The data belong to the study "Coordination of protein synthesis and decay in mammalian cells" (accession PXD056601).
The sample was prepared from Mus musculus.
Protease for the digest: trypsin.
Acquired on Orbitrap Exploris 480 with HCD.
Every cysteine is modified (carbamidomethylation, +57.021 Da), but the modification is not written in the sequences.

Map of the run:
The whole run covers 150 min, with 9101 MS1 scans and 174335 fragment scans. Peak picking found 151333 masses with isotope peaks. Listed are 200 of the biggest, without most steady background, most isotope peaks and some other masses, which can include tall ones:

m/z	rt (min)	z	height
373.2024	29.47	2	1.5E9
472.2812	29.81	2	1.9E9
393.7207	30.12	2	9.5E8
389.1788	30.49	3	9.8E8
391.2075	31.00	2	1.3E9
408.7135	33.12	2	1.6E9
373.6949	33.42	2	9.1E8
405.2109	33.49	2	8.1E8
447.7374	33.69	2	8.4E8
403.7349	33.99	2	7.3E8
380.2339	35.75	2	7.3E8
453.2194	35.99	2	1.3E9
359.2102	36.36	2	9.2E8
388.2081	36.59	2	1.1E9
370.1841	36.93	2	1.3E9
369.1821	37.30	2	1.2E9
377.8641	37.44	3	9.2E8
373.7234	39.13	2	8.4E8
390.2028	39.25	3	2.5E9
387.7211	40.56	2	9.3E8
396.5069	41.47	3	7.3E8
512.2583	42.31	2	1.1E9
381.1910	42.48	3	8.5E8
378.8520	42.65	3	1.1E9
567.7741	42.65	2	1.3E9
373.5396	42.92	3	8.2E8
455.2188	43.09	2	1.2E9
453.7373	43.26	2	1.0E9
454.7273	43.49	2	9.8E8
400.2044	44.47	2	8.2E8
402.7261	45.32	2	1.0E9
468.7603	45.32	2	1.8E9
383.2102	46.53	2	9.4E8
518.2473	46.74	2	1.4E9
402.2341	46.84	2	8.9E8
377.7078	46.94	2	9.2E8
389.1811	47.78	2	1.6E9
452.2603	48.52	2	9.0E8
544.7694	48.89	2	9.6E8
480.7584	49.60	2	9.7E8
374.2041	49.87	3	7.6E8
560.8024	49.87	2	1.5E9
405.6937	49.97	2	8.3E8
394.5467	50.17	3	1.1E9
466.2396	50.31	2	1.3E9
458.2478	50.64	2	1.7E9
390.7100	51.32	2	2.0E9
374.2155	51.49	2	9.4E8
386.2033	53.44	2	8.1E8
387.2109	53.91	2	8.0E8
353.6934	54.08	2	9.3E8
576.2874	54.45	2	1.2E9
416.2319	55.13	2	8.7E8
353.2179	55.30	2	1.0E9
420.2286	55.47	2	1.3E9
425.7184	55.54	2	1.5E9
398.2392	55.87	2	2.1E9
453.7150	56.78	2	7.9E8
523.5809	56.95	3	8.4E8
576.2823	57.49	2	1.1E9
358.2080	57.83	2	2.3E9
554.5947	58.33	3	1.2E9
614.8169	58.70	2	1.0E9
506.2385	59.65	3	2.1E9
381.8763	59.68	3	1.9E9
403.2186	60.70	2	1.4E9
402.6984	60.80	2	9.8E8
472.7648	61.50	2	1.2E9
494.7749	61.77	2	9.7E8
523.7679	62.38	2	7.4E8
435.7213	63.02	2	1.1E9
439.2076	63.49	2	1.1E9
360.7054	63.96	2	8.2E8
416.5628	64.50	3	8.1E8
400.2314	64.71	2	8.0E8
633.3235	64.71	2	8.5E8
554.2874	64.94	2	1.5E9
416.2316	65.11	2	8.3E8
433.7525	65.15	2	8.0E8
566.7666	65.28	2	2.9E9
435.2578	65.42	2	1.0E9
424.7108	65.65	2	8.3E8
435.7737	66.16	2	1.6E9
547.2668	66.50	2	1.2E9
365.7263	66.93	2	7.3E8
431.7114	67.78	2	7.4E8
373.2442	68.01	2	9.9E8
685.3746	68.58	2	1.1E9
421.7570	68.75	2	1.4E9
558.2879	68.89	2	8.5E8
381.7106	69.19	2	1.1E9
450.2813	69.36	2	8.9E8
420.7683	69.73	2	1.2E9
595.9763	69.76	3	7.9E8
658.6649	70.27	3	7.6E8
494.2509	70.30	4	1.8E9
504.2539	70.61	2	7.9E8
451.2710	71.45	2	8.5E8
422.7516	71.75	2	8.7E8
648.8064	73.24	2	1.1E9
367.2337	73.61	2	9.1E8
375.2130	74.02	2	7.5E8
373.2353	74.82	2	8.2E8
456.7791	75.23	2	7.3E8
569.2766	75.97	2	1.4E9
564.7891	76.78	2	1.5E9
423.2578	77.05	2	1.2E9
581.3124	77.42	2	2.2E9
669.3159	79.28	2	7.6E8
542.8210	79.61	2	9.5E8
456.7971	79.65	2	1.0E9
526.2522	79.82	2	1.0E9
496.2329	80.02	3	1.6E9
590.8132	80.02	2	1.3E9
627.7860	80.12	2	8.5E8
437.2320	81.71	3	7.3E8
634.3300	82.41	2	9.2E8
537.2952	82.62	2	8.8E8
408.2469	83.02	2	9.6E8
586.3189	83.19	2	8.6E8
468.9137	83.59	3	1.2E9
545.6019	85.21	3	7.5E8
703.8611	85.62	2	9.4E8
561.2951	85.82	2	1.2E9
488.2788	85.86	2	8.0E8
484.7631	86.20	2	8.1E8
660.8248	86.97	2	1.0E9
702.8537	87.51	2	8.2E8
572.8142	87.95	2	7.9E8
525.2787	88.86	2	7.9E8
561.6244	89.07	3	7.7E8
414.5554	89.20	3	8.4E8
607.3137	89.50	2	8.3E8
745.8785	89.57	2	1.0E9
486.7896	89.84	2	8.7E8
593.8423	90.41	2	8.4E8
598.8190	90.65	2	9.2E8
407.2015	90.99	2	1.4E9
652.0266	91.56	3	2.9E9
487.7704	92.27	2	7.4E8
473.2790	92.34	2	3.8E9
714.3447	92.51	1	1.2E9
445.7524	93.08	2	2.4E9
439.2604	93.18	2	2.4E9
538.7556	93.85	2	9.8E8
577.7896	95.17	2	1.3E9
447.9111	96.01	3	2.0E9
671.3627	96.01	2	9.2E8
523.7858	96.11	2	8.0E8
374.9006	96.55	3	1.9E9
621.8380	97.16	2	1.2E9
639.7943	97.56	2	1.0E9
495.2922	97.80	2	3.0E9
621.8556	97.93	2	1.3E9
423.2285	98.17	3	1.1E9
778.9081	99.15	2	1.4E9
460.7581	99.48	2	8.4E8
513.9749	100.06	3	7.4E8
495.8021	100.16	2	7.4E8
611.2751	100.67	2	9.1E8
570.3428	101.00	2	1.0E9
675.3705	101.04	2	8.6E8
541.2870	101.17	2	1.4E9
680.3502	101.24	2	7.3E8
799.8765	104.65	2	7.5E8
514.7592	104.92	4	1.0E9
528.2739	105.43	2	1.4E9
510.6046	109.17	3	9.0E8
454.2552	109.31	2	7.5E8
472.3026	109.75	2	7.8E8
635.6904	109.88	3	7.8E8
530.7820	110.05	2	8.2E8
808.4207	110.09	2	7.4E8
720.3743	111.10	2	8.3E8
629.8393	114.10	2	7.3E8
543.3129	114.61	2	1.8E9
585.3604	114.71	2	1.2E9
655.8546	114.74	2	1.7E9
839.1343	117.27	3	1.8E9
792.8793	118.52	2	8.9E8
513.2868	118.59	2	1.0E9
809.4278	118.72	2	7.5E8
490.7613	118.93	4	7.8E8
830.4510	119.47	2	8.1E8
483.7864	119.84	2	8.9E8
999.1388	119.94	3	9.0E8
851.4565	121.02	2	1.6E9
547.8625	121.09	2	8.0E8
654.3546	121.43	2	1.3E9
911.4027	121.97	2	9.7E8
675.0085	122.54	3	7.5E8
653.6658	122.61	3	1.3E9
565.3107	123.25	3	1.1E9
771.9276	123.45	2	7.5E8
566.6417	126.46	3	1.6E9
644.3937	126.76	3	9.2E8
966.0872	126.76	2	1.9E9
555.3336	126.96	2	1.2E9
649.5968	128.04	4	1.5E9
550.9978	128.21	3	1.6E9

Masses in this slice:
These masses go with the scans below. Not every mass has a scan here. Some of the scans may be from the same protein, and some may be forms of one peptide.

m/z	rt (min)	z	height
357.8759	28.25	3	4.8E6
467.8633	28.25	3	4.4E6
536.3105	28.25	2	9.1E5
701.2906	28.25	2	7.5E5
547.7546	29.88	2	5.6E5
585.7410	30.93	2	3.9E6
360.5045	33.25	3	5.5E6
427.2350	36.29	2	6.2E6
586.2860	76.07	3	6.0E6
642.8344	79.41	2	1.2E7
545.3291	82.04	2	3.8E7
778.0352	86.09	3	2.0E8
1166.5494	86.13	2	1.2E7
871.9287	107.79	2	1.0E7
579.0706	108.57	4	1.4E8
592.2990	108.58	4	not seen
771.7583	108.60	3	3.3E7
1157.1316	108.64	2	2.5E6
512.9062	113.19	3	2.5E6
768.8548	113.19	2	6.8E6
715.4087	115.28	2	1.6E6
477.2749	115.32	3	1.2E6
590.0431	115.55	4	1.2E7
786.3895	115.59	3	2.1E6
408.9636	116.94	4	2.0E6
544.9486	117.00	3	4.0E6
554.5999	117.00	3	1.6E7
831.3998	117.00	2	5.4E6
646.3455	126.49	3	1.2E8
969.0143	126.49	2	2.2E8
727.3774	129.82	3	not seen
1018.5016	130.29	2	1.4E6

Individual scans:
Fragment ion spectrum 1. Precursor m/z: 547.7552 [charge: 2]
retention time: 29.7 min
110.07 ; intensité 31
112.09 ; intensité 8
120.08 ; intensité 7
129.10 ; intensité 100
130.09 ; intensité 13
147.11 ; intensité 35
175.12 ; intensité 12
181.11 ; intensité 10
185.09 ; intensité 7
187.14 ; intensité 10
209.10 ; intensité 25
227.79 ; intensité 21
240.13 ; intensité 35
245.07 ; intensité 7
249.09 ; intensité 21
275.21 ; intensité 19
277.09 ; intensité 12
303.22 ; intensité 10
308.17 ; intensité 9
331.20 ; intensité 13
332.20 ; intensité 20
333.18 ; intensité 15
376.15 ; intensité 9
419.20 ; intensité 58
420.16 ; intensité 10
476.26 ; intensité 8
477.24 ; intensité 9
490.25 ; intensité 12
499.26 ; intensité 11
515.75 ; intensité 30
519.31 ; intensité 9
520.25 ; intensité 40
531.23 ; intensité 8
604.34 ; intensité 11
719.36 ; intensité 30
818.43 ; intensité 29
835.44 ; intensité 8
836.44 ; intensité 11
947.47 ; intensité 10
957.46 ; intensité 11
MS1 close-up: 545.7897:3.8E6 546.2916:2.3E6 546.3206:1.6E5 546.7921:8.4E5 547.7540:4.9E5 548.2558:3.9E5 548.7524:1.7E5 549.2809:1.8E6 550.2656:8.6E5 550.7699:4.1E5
Leading candidate: M[Oxidation]EVDEAEKK (secure)
Interpreted peaks: 147.11: y1; 275.21: y2; 604.34: y5; 719.36: y6; 818.43: y7; 947.47: y8; 277.09: b2; 376.15: b3; 129.10: y1-H2O; 130.09: y1-NH3; 249.09: a2; 515.75: p-CH4SO++

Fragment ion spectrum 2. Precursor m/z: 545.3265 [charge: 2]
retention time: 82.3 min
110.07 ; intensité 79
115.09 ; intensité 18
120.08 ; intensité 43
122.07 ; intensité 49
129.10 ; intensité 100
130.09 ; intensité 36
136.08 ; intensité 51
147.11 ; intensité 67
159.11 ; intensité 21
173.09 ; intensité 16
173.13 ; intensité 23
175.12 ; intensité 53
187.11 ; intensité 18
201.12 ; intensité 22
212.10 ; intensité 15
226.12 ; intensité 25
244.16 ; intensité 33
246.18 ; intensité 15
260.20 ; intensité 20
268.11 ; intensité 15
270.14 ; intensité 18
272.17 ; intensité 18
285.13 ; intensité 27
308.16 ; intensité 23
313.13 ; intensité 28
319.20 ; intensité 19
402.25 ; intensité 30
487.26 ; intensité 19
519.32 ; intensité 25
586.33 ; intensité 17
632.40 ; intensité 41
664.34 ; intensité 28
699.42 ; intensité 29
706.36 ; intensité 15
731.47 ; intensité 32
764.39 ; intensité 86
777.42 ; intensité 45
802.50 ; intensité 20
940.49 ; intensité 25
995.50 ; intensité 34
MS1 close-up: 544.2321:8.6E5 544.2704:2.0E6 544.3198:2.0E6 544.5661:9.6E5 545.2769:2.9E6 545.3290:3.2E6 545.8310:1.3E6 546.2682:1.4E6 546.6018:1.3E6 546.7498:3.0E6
Leading candidate: VSTAVLSITAK (secure)
Interpreted peaks: 147.11: y1; 319.20: y3; 519.32: y5; 632.40: y6; 731.47: y7; 802.50: y8; 187.11: b2; 129.10: y1-H2O; 130.09: y1-NH3; 201.12: y2-NH3; 270.14: b3-H2O; 159.11: a2

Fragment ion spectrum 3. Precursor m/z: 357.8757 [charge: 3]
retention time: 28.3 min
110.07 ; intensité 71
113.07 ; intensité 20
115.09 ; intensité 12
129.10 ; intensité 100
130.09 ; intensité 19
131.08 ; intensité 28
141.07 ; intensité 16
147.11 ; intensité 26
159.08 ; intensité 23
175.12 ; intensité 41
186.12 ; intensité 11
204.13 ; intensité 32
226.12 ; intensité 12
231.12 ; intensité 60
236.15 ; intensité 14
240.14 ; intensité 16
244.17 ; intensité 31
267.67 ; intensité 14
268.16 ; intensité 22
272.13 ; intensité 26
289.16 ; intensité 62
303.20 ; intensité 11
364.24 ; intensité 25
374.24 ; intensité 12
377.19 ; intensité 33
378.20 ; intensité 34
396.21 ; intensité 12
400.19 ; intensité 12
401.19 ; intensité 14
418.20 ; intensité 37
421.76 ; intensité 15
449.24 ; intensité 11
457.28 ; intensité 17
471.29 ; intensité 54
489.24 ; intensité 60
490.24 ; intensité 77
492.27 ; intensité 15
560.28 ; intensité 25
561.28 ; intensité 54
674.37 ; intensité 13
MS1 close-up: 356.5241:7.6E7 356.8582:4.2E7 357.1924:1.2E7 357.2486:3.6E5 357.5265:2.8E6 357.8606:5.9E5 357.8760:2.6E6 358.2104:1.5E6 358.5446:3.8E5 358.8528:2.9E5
Leading candidate: GTADKKPAVGK (secure)
Interpreted peaks: 147.11: y1; 204.13: y2; 303.20: y3; 374.24: y4; 471.29: y5; 236.15: y5++; 364.24: y7++; 421.76: y8++; 457.28: y9++; 159.08: b2; 129.10: y1-H2O; 130.09: y1-NH3; 186.12: y2-H2O; 141.07: b2-H2O; 131.08: a2; 268.16: int(PAV)

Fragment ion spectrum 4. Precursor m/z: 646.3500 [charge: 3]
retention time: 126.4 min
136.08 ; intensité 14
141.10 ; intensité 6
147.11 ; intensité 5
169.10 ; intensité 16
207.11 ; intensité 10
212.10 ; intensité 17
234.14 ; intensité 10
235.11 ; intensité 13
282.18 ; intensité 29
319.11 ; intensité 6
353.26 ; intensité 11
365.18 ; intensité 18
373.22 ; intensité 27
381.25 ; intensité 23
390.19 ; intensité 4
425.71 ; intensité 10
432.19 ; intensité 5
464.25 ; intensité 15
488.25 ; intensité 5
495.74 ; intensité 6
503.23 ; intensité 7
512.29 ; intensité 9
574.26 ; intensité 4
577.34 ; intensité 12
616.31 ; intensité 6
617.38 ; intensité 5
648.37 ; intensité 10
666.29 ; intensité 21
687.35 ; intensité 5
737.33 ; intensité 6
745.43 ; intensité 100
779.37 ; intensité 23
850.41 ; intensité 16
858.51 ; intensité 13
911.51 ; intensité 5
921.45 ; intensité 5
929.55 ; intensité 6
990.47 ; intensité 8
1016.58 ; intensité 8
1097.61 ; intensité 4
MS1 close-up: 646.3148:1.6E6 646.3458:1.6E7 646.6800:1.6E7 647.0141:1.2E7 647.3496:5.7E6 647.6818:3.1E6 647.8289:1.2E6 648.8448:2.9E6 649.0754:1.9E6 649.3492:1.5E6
Leading candidate: YAICSALAASALPALVMSK (probable)
Interpreted peaks: 147.11: y1; 234.14: y2; 365.18: y3; 464.25: y4; 577.34: y5; 648.37: y6; 745.43: y7; 373.22: y7++; 858.51: y8; 929.55: y9; 1016.58: y10; 235.11: b2; 666.29: b6; 779.37: b7; 850.41: b8; 921.45: b9; 990.47: b10-H2O; 207.11: a2; 141.10: int(PA-CO); 169.10: int(PA); 282.18: int(ALP); 319.11: int(CSA); 381.25: int(PALV); 432.19: int(AICS); 512.29: int(PALVM); 136.08: Y immonium

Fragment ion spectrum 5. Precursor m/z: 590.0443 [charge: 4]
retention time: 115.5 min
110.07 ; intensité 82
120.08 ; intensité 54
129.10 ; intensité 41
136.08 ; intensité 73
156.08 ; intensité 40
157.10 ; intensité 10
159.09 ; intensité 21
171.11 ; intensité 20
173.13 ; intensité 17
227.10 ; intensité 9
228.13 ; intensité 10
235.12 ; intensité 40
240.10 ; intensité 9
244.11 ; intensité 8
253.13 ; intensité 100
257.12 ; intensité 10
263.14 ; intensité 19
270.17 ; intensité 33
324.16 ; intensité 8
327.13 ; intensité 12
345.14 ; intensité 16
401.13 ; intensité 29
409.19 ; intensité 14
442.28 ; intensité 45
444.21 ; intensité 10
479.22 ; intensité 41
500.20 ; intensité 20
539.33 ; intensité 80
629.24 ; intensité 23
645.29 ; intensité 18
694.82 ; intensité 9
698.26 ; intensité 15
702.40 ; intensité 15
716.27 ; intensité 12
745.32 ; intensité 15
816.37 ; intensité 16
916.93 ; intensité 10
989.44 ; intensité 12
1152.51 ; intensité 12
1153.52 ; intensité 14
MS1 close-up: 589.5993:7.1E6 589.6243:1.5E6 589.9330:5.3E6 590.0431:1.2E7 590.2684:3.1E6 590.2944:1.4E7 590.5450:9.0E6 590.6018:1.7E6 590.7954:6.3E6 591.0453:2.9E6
Leading candidate: LGVQQSLGWVHYMIHEPEPH (secure)
Interpreted peaks: 156.08: y1; 253.13: y2; 479.22: y4; 745.32: y6; 989.44: y8; 1152.51: y9; 645.29: y10++; 694.82: y11++; 816.37: y13++; 171.11: b2; 235.12: y2-H2O; 129.10: int(GV-CO); 157.10: int(GV); 227.10: int(EP); 228.13: int(VQ); 244.11: int(GW); 257.12: int(QQ); 324.16: int(PEP); 110.07: H immonium; 136.08: Y immonium; 159.09: W immonium; 1153.52: y9 13C

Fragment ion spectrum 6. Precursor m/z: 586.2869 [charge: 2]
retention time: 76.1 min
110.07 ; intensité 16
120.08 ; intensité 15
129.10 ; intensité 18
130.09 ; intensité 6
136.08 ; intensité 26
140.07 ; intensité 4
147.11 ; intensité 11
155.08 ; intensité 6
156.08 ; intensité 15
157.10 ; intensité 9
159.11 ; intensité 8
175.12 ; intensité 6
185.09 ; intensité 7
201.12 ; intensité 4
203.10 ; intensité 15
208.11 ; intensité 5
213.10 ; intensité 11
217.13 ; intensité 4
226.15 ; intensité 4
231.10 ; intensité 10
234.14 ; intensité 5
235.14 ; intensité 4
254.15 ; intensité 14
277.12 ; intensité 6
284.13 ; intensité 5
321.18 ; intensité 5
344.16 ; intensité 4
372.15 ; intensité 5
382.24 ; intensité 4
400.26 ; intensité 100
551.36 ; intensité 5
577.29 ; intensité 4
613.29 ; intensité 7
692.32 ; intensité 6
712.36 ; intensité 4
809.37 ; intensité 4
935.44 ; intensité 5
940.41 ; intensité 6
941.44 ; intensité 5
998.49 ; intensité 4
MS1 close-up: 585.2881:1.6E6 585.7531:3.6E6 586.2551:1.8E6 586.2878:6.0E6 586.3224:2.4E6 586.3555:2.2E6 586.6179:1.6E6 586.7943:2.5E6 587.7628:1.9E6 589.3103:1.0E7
Leading candidate: QPYAVSELAGH (secure)
Interpreted peaks: 156.08: y1; 213.10: y2; 284.13: y3; 613.29: y6; 712.36: y7; 208.11: b2-H2O; 372.15: b3-NH3; 998.49: b10-H2O; 577.29: p-H2O++; 110.07: H immonium; 136.08: Y immonium

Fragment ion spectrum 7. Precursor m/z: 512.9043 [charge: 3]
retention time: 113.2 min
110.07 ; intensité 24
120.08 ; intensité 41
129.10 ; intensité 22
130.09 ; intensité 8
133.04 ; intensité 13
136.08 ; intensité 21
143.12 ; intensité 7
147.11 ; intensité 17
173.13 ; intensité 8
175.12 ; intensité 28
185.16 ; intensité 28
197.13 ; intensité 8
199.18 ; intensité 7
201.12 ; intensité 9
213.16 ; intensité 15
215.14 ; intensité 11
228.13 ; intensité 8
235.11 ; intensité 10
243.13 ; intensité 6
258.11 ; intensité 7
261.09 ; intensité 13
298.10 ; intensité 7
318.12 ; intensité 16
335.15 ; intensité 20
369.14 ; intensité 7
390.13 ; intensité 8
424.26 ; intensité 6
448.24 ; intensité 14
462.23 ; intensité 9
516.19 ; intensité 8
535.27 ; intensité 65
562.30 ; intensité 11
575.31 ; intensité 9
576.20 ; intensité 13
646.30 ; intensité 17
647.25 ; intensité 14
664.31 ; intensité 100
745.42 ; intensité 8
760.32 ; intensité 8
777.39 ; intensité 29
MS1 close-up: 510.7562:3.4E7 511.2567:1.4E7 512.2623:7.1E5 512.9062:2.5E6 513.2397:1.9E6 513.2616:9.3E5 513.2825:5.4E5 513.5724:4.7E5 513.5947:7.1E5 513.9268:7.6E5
Leading candidate: MEEADALIESLCR (secure)
Interpreted peaks: 175.12: y1; 335.15: y2; 448.24: y3; 535.27: y4; 664.31: y5; 777.39: y6; 261.09: b2; 390.13: b3; 576.20: b5; 760.32: b7; 318.12: y2-NH3; 646.30: y5-H2O; 173.13: int(SL-CO); 201.12: int(SL); 215.14: int(IE-CO); 243.13: int(IE); 258.11: int(ADA); 133.04: C(cam) immonium

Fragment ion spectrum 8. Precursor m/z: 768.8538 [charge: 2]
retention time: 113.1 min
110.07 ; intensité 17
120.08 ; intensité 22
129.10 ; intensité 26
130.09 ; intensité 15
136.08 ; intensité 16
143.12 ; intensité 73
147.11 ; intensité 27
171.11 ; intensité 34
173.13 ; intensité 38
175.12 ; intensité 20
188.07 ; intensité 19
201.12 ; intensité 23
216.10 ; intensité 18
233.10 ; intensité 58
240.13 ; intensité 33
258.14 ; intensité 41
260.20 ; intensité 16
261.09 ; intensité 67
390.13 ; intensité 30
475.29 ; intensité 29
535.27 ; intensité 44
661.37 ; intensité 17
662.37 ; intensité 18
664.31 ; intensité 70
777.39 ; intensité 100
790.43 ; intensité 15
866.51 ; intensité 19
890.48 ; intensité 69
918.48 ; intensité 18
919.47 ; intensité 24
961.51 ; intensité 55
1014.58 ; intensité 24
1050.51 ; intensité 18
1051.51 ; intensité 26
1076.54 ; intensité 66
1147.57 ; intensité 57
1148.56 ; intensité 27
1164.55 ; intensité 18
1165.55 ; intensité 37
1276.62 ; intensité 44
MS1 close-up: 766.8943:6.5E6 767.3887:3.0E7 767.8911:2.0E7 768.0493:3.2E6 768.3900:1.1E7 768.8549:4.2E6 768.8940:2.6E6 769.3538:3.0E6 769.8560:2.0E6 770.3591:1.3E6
Same neutral mass as scan 7, at another charge and at about the same time. The peaks in common include scan 7's b2, b3, y1, y4, y5 and y6.
Leading candidate: MEEADALIESLCR (secure)
Interpreted peaks: 175.12: y1; 535.27: y4; 664.31: y5; 777.39: y6; 890.48: y7; 961.51: y8; 1076.54: y9; 1147.57: y10; 1276.62: y11; 261.09: b2; 390.13: b3; 233.10: a2; 173.13: int(SL-CO); 201.12: int(SL)

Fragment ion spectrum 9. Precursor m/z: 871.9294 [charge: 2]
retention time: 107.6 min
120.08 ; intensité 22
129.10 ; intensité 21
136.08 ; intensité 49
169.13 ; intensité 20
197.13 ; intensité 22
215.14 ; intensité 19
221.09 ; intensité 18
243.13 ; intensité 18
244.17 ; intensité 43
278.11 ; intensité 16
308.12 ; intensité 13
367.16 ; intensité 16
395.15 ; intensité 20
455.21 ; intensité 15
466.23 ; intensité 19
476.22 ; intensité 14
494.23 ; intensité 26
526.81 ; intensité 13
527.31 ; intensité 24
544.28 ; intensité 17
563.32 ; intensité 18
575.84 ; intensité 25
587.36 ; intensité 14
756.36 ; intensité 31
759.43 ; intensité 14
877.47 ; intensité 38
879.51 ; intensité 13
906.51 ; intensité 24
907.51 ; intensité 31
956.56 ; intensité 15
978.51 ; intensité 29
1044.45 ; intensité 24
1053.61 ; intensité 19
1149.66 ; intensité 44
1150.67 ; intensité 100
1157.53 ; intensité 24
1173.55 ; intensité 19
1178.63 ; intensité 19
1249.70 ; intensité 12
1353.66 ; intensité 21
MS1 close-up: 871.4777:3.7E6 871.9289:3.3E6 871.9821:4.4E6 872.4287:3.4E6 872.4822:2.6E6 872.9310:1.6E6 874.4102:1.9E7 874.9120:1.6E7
Leading candidate: ELFPVLCQPDNPSAR (probable)
Interpreted peaks: 544.28: y5; 756.36: y7; 1044.45: y9; 1157.53: y10; 1353.66: y12; 243.13: b2; 215.14: a2; 120.08: F immonium

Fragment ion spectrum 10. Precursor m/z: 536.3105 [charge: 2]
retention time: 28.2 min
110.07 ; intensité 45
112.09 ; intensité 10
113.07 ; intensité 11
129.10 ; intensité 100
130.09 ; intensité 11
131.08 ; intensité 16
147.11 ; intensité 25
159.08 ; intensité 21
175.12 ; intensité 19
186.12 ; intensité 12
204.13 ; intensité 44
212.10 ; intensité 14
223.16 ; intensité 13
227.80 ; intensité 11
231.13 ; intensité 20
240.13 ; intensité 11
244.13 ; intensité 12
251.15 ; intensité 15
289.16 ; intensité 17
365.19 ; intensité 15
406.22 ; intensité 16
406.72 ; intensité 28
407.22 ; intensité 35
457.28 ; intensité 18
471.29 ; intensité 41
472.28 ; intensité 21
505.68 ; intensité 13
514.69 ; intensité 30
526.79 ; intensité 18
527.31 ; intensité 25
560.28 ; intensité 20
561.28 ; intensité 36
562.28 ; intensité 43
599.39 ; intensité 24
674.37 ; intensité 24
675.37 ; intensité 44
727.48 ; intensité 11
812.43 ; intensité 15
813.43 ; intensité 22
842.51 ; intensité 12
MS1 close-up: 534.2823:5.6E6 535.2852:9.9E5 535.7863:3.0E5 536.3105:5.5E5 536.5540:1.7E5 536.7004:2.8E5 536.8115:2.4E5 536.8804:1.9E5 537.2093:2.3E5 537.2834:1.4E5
Same neutral mass as scan 3, in a different charge state and at about the same time. The peaks in common include that scan's b2, y1, y2, y5 and y9++.
Leading candidate: GTADKKPAVGK (secure)
Interpreted peaks: 147.11: y1; 204.13: y2; 471.29: y5; 599.39: y6; 727.48: y7; 842.51: y8; 457.28: y9++; 159.08: b2; 129.10: y1-H2O; 130.09: y1-NH3; 186.12: y2-H2O; 212.10: b3-H2O; 131.08: a2; 527.31: p-H2O++

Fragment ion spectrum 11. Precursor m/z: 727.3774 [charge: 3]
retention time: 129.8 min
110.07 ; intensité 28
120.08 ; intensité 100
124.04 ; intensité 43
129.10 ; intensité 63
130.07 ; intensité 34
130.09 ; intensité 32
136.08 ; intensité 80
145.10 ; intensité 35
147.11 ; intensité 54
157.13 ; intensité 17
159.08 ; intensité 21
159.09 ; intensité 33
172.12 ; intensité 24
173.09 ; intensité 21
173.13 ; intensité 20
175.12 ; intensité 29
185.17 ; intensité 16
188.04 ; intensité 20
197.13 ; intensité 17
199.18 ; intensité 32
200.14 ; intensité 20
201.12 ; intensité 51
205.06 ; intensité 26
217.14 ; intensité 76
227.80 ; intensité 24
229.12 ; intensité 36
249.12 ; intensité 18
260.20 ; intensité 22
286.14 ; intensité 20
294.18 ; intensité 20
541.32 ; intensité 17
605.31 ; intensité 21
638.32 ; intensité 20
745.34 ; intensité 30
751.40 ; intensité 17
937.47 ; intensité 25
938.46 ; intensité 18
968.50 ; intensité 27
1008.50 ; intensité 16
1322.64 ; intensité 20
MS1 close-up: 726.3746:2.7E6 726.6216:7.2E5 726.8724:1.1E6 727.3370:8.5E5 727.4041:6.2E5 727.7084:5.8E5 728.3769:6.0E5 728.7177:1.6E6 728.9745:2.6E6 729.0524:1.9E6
Leading candidate: MITSAAGIISLLDEEEPQLK with a sodium ion in place of a proton (+21.982 Da) (unlocalised) (uncertain)
Interpreted peaks: 147.11: y1; 260.20: y2; 1322.64: y11; 968.50: y18++; 129.10: y1-H2O; 130.09: y1-NH3; 217.14: a2

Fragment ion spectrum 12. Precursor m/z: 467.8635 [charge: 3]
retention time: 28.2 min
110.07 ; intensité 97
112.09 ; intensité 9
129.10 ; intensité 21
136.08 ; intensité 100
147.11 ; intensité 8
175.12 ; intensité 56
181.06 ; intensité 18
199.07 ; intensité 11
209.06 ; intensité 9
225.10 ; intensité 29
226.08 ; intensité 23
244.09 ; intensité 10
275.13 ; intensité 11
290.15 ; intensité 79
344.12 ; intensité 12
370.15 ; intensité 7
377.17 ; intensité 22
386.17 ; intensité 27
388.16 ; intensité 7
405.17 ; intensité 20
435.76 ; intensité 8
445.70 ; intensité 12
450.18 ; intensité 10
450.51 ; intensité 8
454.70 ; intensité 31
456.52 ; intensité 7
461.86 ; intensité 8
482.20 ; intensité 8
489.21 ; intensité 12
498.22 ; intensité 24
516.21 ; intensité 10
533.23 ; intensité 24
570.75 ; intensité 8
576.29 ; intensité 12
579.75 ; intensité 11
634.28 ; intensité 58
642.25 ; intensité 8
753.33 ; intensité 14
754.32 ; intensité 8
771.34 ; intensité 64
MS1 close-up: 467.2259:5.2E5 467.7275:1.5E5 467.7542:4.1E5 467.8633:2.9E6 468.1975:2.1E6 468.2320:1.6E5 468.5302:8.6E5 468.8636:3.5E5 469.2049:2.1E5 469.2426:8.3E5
Leading candidate: ENYSHHTQDDR (secure)
Interpreted peaks: 175.12: y1; 290.15: y2; 405.17: y3; 533.23: y4; 634.28: y5; 771.34: y6; 386.17: y6++; 454.70: y7++; 498.22: y8++; 579.75: y9++; 244.09: b2; 516.21: y4-NH3; 753.33: y6-H2O; 754.32: y6-NH3; 377.17: y6-H2O++; 445.70: y7-H2O++; 489.21: y8-H2O++; 570.75: y9-H2O++; 226.08: b2-H2O; 461.86: p-H2O+++; 225.10: int(SH); 275.13: int(HH); 370.15: int(YSH-H2O); 388.16: int(YSH); 482.20: int(HTQD); 110.07: H immonium; 112.09: R-NH3 immonium; 136.08: Y immonium

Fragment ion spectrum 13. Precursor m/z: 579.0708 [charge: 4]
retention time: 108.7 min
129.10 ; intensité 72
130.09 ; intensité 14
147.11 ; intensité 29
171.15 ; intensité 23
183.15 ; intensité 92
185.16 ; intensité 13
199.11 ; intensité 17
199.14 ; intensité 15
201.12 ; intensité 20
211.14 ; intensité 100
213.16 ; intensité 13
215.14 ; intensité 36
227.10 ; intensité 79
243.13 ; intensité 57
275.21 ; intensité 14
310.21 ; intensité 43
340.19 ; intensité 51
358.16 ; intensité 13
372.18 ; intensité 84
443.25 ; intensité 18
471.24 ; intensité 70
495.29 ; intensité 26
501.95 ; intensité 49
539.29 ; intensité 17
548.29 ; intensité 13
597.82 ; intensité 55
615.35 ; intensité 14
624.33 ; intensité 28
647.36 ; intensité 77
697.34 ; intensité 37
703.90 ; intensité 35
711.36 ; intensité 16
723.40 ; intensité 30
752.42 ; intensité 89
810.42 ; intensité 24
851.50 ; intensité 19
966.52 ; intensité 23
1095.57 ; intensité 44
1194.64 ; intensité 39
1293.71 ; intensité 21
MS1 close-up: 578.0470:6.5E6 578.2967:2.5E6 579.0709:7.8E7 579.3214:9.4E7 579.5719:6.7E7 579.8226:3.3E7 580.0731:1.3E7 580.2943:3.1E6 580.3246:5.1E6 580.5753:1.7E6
Leading candidate: IEEVPELPLVVEDKVEGYKK (secure)
Interpreted peaks: 147.11: y1; 275.21: y2; 495.29: y4; 624.33: y5; 723.40: y6; 851.50: y7; 966.52: y8; 1095.57: y9; 548.29: y9++; 1194.64: y10; 597.82: y10++; 1293.71: y11; 647.36: y11++; 703.90: y12++; 752.42: y13++; 501.95: y13+++; 243.13: b2; 372.18: b3; 471.24: b4; 697.34: b6; 810.42: b7; 129.10: y1-H2O; 130.09: y1-NH3; 215.14: a2; 171.15: int(VV-CO); 183.15: int(LP-CO); 185.16: int(LV-CO); 199.11: int(PE-CO); 199.14: int(VV); 211.14: int(LP); 213.16: int(LV); 227.10: int(PE); 310.21: int(PLV); 340.19: int(PEL); 358.16: int(EEV)

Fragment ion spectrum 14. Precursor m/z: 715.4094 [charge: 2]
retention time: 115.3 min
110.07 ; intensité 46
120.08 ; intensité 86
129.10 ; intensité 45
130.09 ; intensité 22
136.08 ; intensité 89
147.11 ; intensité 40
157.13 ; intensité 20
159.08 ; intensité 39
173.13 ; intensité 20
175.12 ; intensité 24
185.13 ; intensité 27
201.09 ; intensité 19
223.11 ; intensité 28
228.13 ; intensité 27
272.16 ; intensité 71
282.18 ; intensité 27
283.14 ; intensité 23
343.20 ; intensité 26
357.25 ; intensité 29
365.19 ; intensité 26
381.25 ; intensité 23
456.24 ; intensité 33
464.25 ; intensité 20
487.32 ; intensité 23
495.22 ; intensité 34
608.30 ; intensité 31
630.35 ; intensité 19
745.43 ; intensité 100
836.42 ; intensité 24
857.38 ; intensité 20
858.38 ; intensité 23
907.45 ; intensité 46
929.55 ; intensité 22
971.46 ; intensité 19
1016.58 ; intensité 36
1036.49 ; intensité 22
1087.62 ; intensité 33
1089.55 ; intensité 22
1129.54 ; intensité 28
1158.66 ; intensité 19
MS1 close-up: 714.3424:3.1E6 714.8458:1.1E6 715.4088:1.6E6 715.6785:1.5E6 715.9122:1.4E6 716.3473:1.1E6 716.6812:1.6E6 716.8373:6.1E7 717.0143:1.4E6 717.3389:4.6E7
Relative to scan 4, this peptide measures about 507.22 Da lighter. Shared peaks include that scan's y1, y3, y4, y7, y9 and y10.
Leading candidate: SALAASALPALVMSK (secure)
Interpreted peaks: 147.11: y1; 365.19: y3; 464.25: y4; 745.43: y7; 929.55: y9; 1016.58: y10; 1087.62: y11; 1158.66: y12; 159.08: b2; 272.16: b3; 343.20: b4; 129.10: y1-H2O; 130.09: y1-NH3; 282.18: int(ALP); 381.25: int(PALV)

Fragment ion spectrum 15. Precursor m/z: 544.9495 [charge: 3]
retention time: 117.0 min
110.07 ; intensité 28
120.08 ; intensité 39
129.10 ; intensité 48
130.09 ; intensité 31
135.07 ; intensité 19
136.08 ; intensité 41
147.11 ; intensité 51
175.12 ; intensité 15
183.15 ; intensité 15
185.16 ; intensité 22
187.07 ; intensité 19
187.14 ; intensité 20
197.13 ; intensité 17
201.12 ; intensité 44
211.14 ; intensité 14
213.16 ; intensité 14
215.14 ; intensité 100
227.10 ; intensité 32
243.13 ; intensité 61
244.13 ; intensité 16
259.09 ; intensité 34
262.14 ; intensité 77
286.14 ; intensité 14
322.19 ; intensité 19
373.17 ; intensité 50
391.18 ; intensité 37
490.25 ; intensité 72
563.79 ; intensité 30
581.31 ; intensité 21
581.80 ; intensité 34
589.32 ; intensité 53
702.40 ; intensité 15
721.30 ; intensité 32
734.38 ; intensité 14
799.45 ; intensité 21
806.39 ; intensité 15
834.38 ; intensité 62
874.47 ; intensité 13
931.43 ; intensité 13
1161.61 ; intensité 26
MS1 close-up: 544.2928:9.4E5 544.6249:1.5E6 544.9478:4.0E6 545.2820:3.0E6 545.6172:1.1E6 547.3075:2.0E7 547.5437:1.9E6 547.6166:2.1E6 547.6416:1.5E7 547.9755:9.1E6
Leading candidate: IEEVPELPLVVEDK, carrying an aluminium ion in place of three protons (+23.958 Da) at an undetermined site (probable)
Interpreted peaks: 147.11: y1; 262.14: y2; 391.18: y3; 490.25: y4; 589.32: y5; 702.40: y6; 799.45: y7; 581.80: y10++; 243.13: b2; 721.30: b6; 834.38: b7; 931.43: b8; 129.10: y1-H2O; 130.09: y1-NH3; 244.13: y2-H2O; 373.17: y3-H2O; 215.14: a2; 806.39: a7; 183.15: int(LP-CO); 185.16: int(LV-CO); 197.13: int(VP); 211.14: int(LP); 213.16: int(LV); 259.09: int(EE)

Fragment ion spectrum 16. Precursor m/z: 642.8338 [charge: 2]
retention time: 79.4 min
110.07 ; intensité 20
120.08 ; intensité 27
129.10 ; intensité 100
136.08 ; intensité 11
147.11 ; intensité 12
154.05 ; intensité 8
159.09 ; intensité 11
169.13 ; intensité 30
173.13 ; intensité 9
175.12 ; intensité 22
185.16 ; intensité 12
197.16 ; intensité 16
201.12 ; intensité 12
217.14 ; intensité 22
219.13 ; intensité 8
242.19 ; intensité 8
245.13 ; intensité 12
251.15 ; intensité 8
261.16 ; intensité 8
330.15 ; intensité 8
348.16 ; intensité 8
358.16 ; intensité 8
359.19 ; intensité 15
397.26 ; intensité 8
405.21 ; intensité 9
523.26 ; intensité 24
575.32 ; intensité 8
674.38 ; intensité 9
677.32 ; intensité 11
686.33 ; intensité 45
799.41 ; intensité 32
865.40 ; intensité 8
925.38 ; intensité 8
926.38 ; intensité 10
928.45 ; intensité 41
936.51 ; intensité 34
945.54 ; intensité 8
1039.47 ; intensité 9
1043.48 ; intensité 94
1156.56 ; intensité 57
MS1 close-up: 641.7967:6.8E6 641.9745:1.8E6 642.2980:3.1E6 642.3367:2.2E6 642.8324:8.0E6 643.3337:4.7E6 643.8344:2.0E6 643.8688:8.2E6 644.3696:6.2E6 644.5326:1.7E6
Leading candidate: KLDELYGTW[Trp->Kynurenin]R (probable)
Interpreted peaks: 175.12: y1; 523.26: y4; 686.33: y5; 799.41: y6; 928.45: y7; 1043.48: y8; 1156.56: y9; 242.19: b2; 348.16: y2-NH3; 358.16: int(LDE); 136.08: Y immonium; 159.09: W immonium

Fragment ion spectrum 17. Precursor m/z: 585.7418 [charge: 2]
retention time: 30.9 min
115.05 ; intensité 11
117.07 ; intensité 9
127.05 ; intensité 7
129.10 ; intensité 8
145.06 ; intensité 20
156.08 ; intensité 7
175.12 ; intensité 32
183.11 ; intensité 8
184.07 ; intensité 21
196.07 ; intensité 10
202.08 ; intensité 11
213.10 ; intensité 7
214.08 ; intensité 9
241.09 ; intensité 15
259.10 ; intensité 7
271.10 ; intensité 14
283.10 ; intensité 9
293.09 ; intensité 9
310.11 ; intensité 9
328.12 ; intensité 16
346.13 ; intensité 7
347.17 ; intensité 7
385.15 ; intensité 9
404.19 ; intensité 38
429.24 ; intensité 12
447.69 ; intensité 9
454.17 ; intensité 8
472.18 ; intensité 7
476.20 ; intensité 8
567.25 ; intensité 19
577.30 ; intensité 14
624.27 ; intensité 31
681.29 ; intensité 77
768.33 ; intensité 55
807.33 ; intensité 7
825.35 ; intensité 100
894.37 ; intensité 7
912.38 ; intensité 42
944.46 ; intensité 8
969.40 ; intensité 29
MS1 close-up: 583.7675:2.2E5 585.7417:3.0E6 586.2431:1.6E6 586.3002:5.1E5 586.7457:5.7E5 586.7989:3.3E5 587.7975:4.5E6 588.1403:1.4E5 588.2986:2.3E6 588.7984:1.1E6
Leading candidate: GGSGSGSGGYGGDR (secure)
Interpreted peaks: 175.12: y1; 347.17: y3; 404.19: y4; 567.25: y5; 624.27: y6; 681.29: y7; 768.33: y8; 825.35: y9; 912.38: y10; 969.40: y11; 115.05: b2; 202.08: b3; 259.10: b4; 346.13: b5; 807.33: y9-H2O; 894.37: y10-H2O; 447.69: y10-H2O++; 476.20: y11-H2O++; 184.07: b3-H2O; 241.09: b4-H2O; 328.12: b5-H2O; 385.15: b6-H2O; 472.18: b7-H2O; 117.07: int(GS-CO); 127.05: int(GS-H2O); 145.06: int(GS)

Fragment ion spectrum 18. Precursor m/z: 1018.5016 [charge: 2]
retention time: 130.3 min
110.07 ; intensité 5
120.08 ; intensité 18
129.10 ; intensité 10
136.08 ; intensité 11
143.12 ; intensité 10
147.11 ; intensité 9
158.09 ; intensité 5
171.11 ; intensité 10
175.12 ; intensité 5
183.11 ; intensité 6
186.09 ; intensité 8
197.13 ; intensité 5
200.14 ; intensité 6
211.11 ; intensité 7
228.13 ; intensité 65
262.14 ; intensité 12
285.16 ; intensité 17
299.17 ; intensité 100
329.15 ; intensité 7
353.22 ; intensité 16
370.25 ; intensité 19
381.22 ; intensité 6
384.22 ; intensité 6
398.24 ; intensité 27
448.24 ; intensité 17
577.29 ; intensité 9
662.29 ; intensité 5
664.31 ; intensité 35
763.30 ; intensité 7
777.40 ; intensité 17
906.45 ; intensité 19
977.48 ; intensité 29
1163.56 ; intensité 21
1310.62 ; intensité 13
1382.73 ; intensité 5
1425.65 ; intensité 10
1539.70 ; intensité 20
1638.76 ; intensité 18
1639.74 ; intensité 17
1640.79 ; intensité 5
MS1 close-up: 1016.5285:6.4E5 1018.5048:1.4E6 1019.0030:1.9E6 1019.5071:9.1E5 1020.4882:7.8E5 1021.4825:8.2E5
Leading candidate: LNAVVNDFWAEISESVDK (secure)
Interpreted peaks: 147.11: y1; 262.14: y2; 448.24: y4; 577.29: y5; 664.31: y6; 777.40: y7; 906.45: y8; 977.48: y9; 1163.56: y10; 1310.62: y11; 1425.65: y12; 1539.70: y13; 1638.76: y14; 228.13: b2; 299.17: b3; 398.24: b4; 129.10: y1-H2O; 211.11: b2-NH3; 381.22: b4-NH3; 200.14: a2; 370.25: a4; 143.12: int(AV-CO); 158.09: int(NA-CO); 171.11: int(AV); 186.09: int(NA); 285.16: int(NAV); 329.15: int(VND); 384.22: int(NAVV); 120.08: F immonium

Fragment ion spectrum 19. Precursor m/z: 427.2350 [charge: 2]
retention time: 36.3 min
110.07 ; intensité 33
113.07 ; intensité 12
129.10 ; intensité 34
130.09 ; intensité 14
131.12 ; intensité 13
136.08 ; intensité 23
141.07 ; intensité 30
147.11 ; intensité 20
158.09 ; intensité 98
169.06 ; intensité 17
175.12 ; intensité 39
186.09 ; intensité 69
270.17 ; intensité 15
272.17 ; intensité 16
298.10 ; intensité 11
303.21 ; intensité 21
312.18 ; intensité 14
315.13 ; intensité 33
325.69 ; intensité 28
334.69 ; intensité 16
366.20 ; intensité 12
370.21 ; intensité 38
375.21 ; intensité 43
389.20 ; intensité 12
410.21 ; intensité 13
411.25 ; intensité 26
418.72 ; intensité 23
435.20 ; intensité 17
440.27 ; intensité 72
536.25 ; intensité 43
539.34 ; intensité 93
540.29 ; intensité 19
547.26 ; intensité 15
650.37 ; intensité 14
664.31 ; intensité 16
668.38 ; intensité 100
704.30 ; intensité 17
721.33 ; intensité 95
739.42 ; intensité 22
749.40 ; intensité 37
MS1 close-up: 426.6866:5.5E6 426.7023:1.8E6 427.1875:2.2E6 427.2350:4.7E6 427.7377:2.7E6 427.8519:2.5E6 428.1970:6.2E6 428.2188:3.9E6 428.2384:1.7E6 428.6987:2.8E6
Leading candidate: NAKEHVR (secure)
Interpreted peaks: 175.12: y1; 411.25: y3; 540.29: y4; 668.38: y5; 334.69: y5++; 739.42: y6; 370.21: y6++; 186.09: b2; 650.37: y5-H2O; 325.69: y5-H2O++; 169.06: b2-NH3; 158.09: a2; 418.72: p-NH3++; 110.07: H immonium
Probable second peptide in the scan: MGQTMER/2 at m/z 426.69, with 435.20: y3; 536.25: y4; 664.31: y5; 721.33: y6

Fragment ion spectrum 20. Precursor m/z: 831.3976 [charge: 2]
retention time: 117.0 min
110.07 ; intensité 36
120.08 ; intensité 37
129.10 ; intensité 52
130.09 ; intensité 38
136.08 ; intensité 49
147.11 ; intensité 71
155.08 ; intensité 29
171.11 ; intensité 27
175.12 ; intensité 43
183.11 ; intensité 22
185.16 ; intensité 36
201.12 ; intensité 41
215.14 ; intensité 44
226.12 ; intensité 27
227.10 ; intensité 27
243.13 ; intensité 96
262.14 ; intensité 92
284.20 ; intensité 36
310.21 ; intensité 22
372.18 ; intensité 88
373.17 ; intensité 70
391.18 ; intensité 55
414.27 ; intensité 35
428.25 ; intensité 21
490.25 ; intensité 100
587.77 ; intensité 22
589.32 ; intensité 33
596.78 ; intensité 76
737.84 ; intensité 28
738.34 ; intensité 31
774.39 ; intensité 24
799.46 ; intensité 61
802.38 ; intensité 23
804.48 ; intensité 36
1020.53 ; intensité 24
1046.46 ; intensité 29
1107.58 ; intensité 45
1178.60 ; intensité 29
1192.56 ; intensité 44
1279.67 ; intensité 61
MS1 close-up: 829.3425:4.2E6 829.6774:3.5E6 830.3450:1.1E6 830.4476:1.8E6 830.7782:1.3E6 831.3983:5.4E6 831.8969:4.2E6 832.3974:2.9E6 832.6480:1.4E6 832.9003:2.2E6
Relative to scan 15, this peptide measures about 28.95 Da heavier. The peaks in common include that scan's b2, y1, y2, y3, y4, y5 and y7.
Leading candidate: IEEVPELPLVVEDK + an iron(III) ion in place of three protons (+52.911 Da) (site open) (probable)
Interpreted peaks: 147.11: y1; 262.14: y2; 391.18: y3; 490.25: y4; 589.32: y5; 799.46: y7; 243.13: b2; 372.18: b3; 129.10: y1-H2O; 130.09: y1-NH3; 373.17: y3-H2O; 215.14: a2; 310.21: int(PLV)

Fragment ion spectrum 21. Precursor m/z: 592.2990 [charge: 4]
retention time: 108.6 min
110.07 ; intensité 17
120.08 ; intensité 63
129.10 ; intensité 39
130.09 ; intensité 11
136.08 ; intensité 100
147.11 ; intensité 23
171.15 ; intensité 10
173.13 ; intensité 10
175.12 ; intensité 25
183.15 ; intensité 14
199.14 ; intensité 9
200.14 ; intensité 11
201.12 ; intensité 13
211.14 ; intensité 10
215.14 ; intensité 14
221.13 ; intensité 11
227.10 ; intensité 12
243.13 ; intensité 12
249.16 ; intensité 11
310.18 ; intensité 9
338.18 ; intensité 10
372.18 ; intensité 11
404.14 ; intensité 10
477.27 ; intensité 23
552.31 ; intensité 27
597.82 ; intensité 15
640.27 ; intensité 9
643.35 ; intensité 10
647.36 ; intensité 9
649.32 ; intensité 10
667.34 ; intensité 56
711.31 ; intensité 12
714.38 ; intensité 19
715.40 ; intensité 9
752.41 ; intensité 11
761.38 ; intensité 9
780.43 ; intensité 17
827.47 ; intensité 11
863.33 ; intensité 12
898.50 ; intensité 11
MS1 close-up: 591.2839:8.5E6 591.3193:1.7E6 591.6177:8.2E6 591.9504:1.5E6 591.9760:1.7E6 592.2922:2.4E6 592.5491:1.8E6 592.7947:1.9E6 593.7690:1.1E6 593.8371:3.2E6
Leading candidate: IEEVPELPLVVEDKVEGYKK with an iron(III) ion in place of three protons (+52.911 Da) (unlocalised) (uncertain)
Interpreted peaks: 147.11: y1; 597.82: y10++; 243.13: b2; 372.18: b3; 863.33: b7; 129.10: y1-H2O; 130.09: y1-NH3; 215.14: a2; 136.08: Y immonium

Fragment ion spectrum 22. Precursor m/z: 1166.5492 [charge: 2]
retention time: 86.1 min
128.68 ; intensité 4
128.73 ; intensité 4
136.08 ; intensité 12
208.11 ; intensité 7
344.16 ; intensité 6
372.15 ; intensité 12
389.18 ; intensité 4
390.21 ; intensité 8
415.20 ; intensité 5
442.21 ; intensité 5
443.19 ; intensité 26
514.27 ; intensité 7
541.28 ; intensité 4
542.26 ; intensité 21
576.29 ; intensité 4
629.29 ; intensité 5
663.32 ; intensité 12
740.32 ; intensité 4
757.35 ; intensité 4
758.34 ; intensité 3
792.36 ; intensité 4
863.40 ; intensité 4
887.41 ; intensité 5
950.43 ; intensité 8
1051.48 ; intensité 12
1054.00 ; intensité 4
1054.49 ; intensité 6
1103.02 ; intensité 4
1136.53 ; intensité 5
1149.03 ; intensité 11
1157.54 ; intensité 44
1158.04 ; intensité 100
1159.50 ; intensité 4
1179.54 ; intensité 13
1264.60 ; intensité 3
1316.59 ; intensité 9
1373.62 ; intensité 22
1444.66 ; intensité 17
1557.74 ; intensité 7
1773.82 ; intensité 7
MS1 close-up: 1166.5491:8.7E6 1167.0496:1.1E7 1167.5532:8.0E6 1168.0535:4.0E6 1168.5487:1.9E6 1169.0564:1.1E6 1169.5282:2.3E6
Relative to scan 6, this peptide measures about 1160.52 Da heavier. Shifted by that mass: scan 6's y1 to 1316.59 (y12 here), y2 to 1373.62 (y13 here), y3 to 1444.66 (y14 here), y6 to 1773.82 (y17 here).
Leading candidate: QPYAVSELAGHQTSAESWGTGR (secure)
Interpreted peaks: 390.21: y4; 576.29: y5; 663.32: y6; 792.36: y7; 863.40: y8; 950.43: y9; 1051.48: y10; 1179.54: y11; 1316.59: y12; 1373.62: y13; 1444.66: y14; 1557.74: y15; 1773.82: y17; 887.41: y17++; 1054.00: y20++; 389.18: b3; 208.11: b2-H2O; 372.15: b3-NH3; 442.21: b4-H2O; 443.19: b4-NH3; 541.28: b5-H2O; 542.26: b5-NH3; 629.29: b6-NH3; 757.35: b7-H2O; 758.34: b7-NH3; 1136.53: b11-NH3; 1264.60: b12-NH3; 1157.54: p-H2O++; 1158.04: p-NH3++; 136.08: Y immonium; 1054.49: y20++ 13C

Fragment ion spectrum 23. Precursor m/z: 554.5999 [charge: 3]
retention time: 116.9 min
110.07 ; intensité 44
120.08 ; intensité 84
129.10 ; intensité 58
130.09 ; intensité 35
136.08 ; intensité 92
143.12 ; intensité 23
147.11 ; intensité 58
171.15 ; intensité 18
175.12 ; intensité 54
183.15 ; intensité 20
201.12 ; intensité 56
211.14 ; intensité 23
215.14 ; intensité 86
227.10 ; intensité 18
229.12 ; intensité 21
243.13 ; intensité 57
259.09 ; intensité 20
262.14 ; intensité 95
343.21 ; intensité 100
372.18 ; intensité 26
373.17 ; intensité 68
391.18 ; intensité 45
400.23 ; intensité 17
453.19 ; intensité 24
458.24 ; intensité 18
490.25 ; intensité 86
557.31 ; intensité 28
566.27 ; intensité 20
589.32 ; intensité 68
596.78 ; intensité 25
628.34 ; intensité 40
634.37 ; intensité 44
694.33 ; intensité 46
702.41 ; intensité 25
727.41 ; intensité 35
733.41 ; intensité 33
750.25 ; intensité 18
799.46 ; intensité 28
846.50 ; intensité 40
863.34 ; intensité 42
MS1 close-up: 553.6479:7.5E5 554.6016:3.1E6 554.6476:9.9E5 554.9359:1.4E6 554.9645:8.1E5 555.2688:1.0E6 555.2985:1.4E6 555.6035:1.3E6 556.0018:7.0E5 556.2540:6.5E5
Same neutral mass as scan 20, in a different charge state and at about the same time. Recurring here: scan 20's b2, b3, y1, y2, y3, y4, y5 and y7.
Leading candidate: IEEVPELPLVVEDK and an iron(III) ion in place of three protons (+52.911 Da), position not fixed by the fragments (probable)
Interpreted peaks: 147.11: y1; 262.14: y2; 391.18: y3; 490.25: y4; 589.32: y5; 702.41: y6; 799.46: y7; 400.23: y7++; 243.13: b2; 372.18: b3; 750.25: b6; 863.34: b7; 129.10: y1-H2O; 130.09: y1-NH3; 373.17: y3-H2O; 215.14: a2; 183.15: int(LP-CO); 201.12: int(EV-CO); 211.14: int(LP); 229.12: int(EV); 259.09: int(EE)

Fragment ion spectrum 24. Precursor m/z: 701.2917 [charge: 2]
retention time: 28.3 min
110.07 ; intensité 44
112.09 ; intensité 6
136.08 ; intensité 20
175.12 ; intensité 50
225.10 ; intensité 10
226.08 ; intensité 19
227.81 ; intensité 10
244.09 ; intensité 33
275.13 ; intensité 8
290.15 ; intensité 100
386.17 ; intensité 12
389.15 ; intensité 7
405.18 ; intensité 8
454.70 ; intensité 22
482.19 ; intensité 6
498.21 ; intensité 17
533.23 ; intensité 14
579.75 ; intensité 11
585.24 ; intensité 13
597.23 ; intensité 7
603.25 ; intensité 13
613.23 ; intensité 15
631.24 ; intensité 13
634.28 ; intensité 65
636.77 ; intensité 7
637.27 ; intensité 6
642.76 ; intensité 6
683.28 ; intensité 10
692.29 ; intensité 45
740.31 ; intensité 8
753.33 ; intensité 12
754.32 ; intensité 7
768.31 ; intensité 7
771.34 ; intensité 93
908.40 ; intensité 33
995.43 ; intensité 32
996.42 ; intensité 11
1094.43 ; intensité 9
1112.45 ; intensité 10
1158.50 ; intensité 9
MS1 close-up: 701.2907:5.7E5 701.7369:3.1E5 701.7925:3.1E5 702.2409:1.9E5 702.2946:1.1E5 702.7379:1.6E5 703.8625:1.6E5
The same neutral mass as scan 12, in a different charge state and at about the same time. The peaks in common include that scan's y3, y4, y5, y6, y6++, y7++, y8++ and y9++.
Leading candidate: ENYSHHTQDDR (secure)
Interpreted peaks: 175.12: y1; 290.15: y2; 405.18: y3; 533.23: y4; 634.28: y5; 771.34: y6; 386.17: y6++; 908.40: y7; 454.70: y7++; 995.43: y8; 498.21: y8++; 1158.50: y9; 579.75: y9++; 636.77: y10++; 244.09: b2; 631.24: b5; 768.31: b6; 1112.45: b9; 753.33: y6-H2O; 754.32: y6-NH3; 226.08: b2-H2O; 389.15: b3-H2O; 613.23: b5-H2O; 1094.43: b9-H2O; 603.25: a5; 740.31: a6; 692.29: p-H2O++; 225.10: int(SH); 275.13: int(HH); 110.07: H immonium; 112.09: R-NH3 immonium; 136.08: Y immonium

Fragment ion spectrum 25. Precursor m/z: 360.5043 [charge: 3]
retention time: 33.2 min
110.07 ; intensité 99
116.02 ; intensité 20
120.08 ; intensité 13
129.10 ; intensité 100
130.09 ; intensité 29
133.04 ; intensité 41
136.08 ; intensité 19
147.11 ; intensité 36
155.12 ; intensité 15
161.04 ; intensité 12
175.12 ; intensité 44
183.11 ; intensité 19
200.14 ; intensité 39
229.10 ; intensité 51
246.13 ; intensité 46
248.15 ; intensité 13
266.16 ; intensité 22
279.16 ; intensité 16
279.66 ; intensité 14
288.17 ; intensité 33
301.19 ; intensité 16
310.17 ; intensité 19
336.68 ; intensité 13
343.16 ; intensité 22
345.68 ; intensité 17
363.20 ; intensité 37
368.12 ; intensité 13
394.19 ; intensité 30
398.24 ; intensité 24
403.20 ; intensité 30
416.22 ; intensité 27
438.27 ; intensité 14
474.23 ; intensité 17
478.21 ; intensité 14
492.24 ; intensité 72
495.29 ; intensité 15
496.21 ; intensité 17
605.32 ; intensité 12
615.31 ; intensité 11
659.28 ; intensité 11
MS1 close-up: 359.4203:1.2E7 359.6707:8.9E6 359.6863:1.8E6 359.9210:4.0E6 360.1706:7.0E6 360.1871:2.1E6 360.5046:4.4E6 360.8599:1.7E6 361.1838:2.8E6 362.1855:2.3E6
Leading candidate: CLDDHKYK isolated at M+1 (secure)
Interpreted peaks: 147.11: y1; 310.17: y2; 438.27: y3; 288.17: y4++; 345.68: y5++; 403.20: y6++; 129.10: y1-H2O; 130.09: y1-NH3; 336.68: y5-H2O++; 394.19: y6-H2O++; 133.04: a1; 246.13: a2; 368.12: int(DDH); 496.21: int(DDHK); 110.07: H immonium; 136.08: Y immonium

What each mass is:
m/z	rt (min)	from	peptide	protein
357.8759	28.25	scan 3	GTADKKPAVGK	Rpl4
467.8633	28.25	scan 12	ENYSHHTQDDR	Taf15
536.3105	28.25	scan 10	GTADKKPAVGK	Rpl4
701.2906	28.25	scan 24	ENYSHHTQDDR	Taf15
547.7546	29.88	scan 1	M[Oxidation]EVDEAEKK	Psmd1
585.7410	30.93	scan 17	GGSGSGSGGYGGDR	Taf15
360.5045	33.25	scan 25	CLDDHKYK isolated at M+1	Psmd1
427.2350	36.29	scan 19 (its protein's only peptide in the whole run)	NAKEHVR	Zfhx4 (rests on one peptide)
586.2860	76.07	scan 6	QPYAVSELAGH	Rpl4
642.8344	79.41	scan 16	KLDELYGTW[Trp->Kynurenin]R	Rpl4
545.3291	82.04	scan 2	VSTAVLSITAK	Psmd1
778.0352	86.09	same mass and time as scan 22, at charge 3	QPYAVSELAGHQTSAESWGTGR	Rpl4
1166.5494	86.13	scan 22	QPYAVSELAGHQTSAESWGTGR	Rpl4
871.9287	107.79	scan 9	ELFPVLCQPDNPSAR	Dhx8
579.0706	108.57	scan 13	IEEVPELPLVVEDKVEGYKK	Rpl4
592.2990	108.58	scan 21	IEEVPELPLVVEDKVEGYKK with an iron(III) ion in place of three protons (+52.911 Da) (unlocalised) (only a guess)	Rpl4, if the peptide is right
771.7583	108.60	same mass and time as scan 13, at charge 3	IEEVPELPLVVEDKVEGYKK	Rpl4
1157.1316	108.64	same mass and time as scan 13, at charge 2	IEEVPELPLVVEDKVEGYKK	Rpl4
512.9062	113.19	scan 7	MEEADALIESLCR	Psmd1
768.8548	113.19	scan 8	MEEADALIESLCR	Psmd1
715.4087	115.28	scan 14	SALAASALPALVMSK	Rpl4
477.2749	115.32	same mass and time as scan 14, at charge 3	SALAASALPALVMSK	Rpl4
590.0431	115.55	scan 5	LGVQQSLGWVHYMIHEPEPH	Cks2
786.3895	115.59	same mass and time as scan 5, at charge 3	LGVQQSLGWVHYMIHEPEPH	Cks2
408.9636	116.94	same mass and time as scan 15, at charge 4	IEEVPELPLVVEDK plus an aluminium ion in place of three protons (+23.958 Da), site not determined	Rpl4
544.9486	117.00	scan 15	IEEVPELPLVVEDK with an aluminium ion in place of three protons (+23.958 Da); the site is not settled	Rpl4
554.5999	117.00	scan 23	IEEVPELPLVVEDK and an iron(III) ion in place of three protons (+52.911 Da), position not fixed by the fragments	Rpl4
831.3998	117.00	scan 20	IEEVPELPLVVEDK and an iron(III) ion in place of three protons (+52.911 Da), position not fixed by the fragments	Rpl4
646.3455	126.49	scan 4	YAICSALAASALPALVMSK	Rpl4
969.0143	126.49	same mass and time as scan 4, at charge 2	YAICSALAASALPALVMSK	Rpl4
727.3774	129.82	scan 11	MITSAAGIISLLDEEEPQLK and a sodium ion in place of a proton (+21.982 Da), position not fixed by the fragments (only a guess)	Psmd1, if the peptide is right
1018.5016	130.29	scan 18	LNAVVNDFWAEISESVDK	Psmd1

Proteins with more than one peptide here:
- Scans 1, 2, 7, 8, 18 and 25: 5 peptides of 26S proteasome non-ATPase regulatory subunit 1 (Psmd1, Q3TXS7). These scans cover residues 27-44, 141-148, 560-572, 828-838 and 854-862 of its 953 residues. Scan 11 may belong here too.
- Scans 3, 4, 6, 10, 13, 14, 15, 16, 20, 22 and 23: 8 peptides of Large ribosomal subunit protein uL4 (Rpl4, Q9D8E6). These scans cover residues 50-71, 122-140, 144-163, 259-268 and 373-383 of its 419 residues. Scan 21 may belong here too.
- Scans 12, 17 and 24: 2 peptides of TAF15 RNA polymerase II, TATA box binding protein (TBP)-associated factor (Taf15, Q8BQ46). These scans cover residues 152-162 and 506-519 of its 557 residues.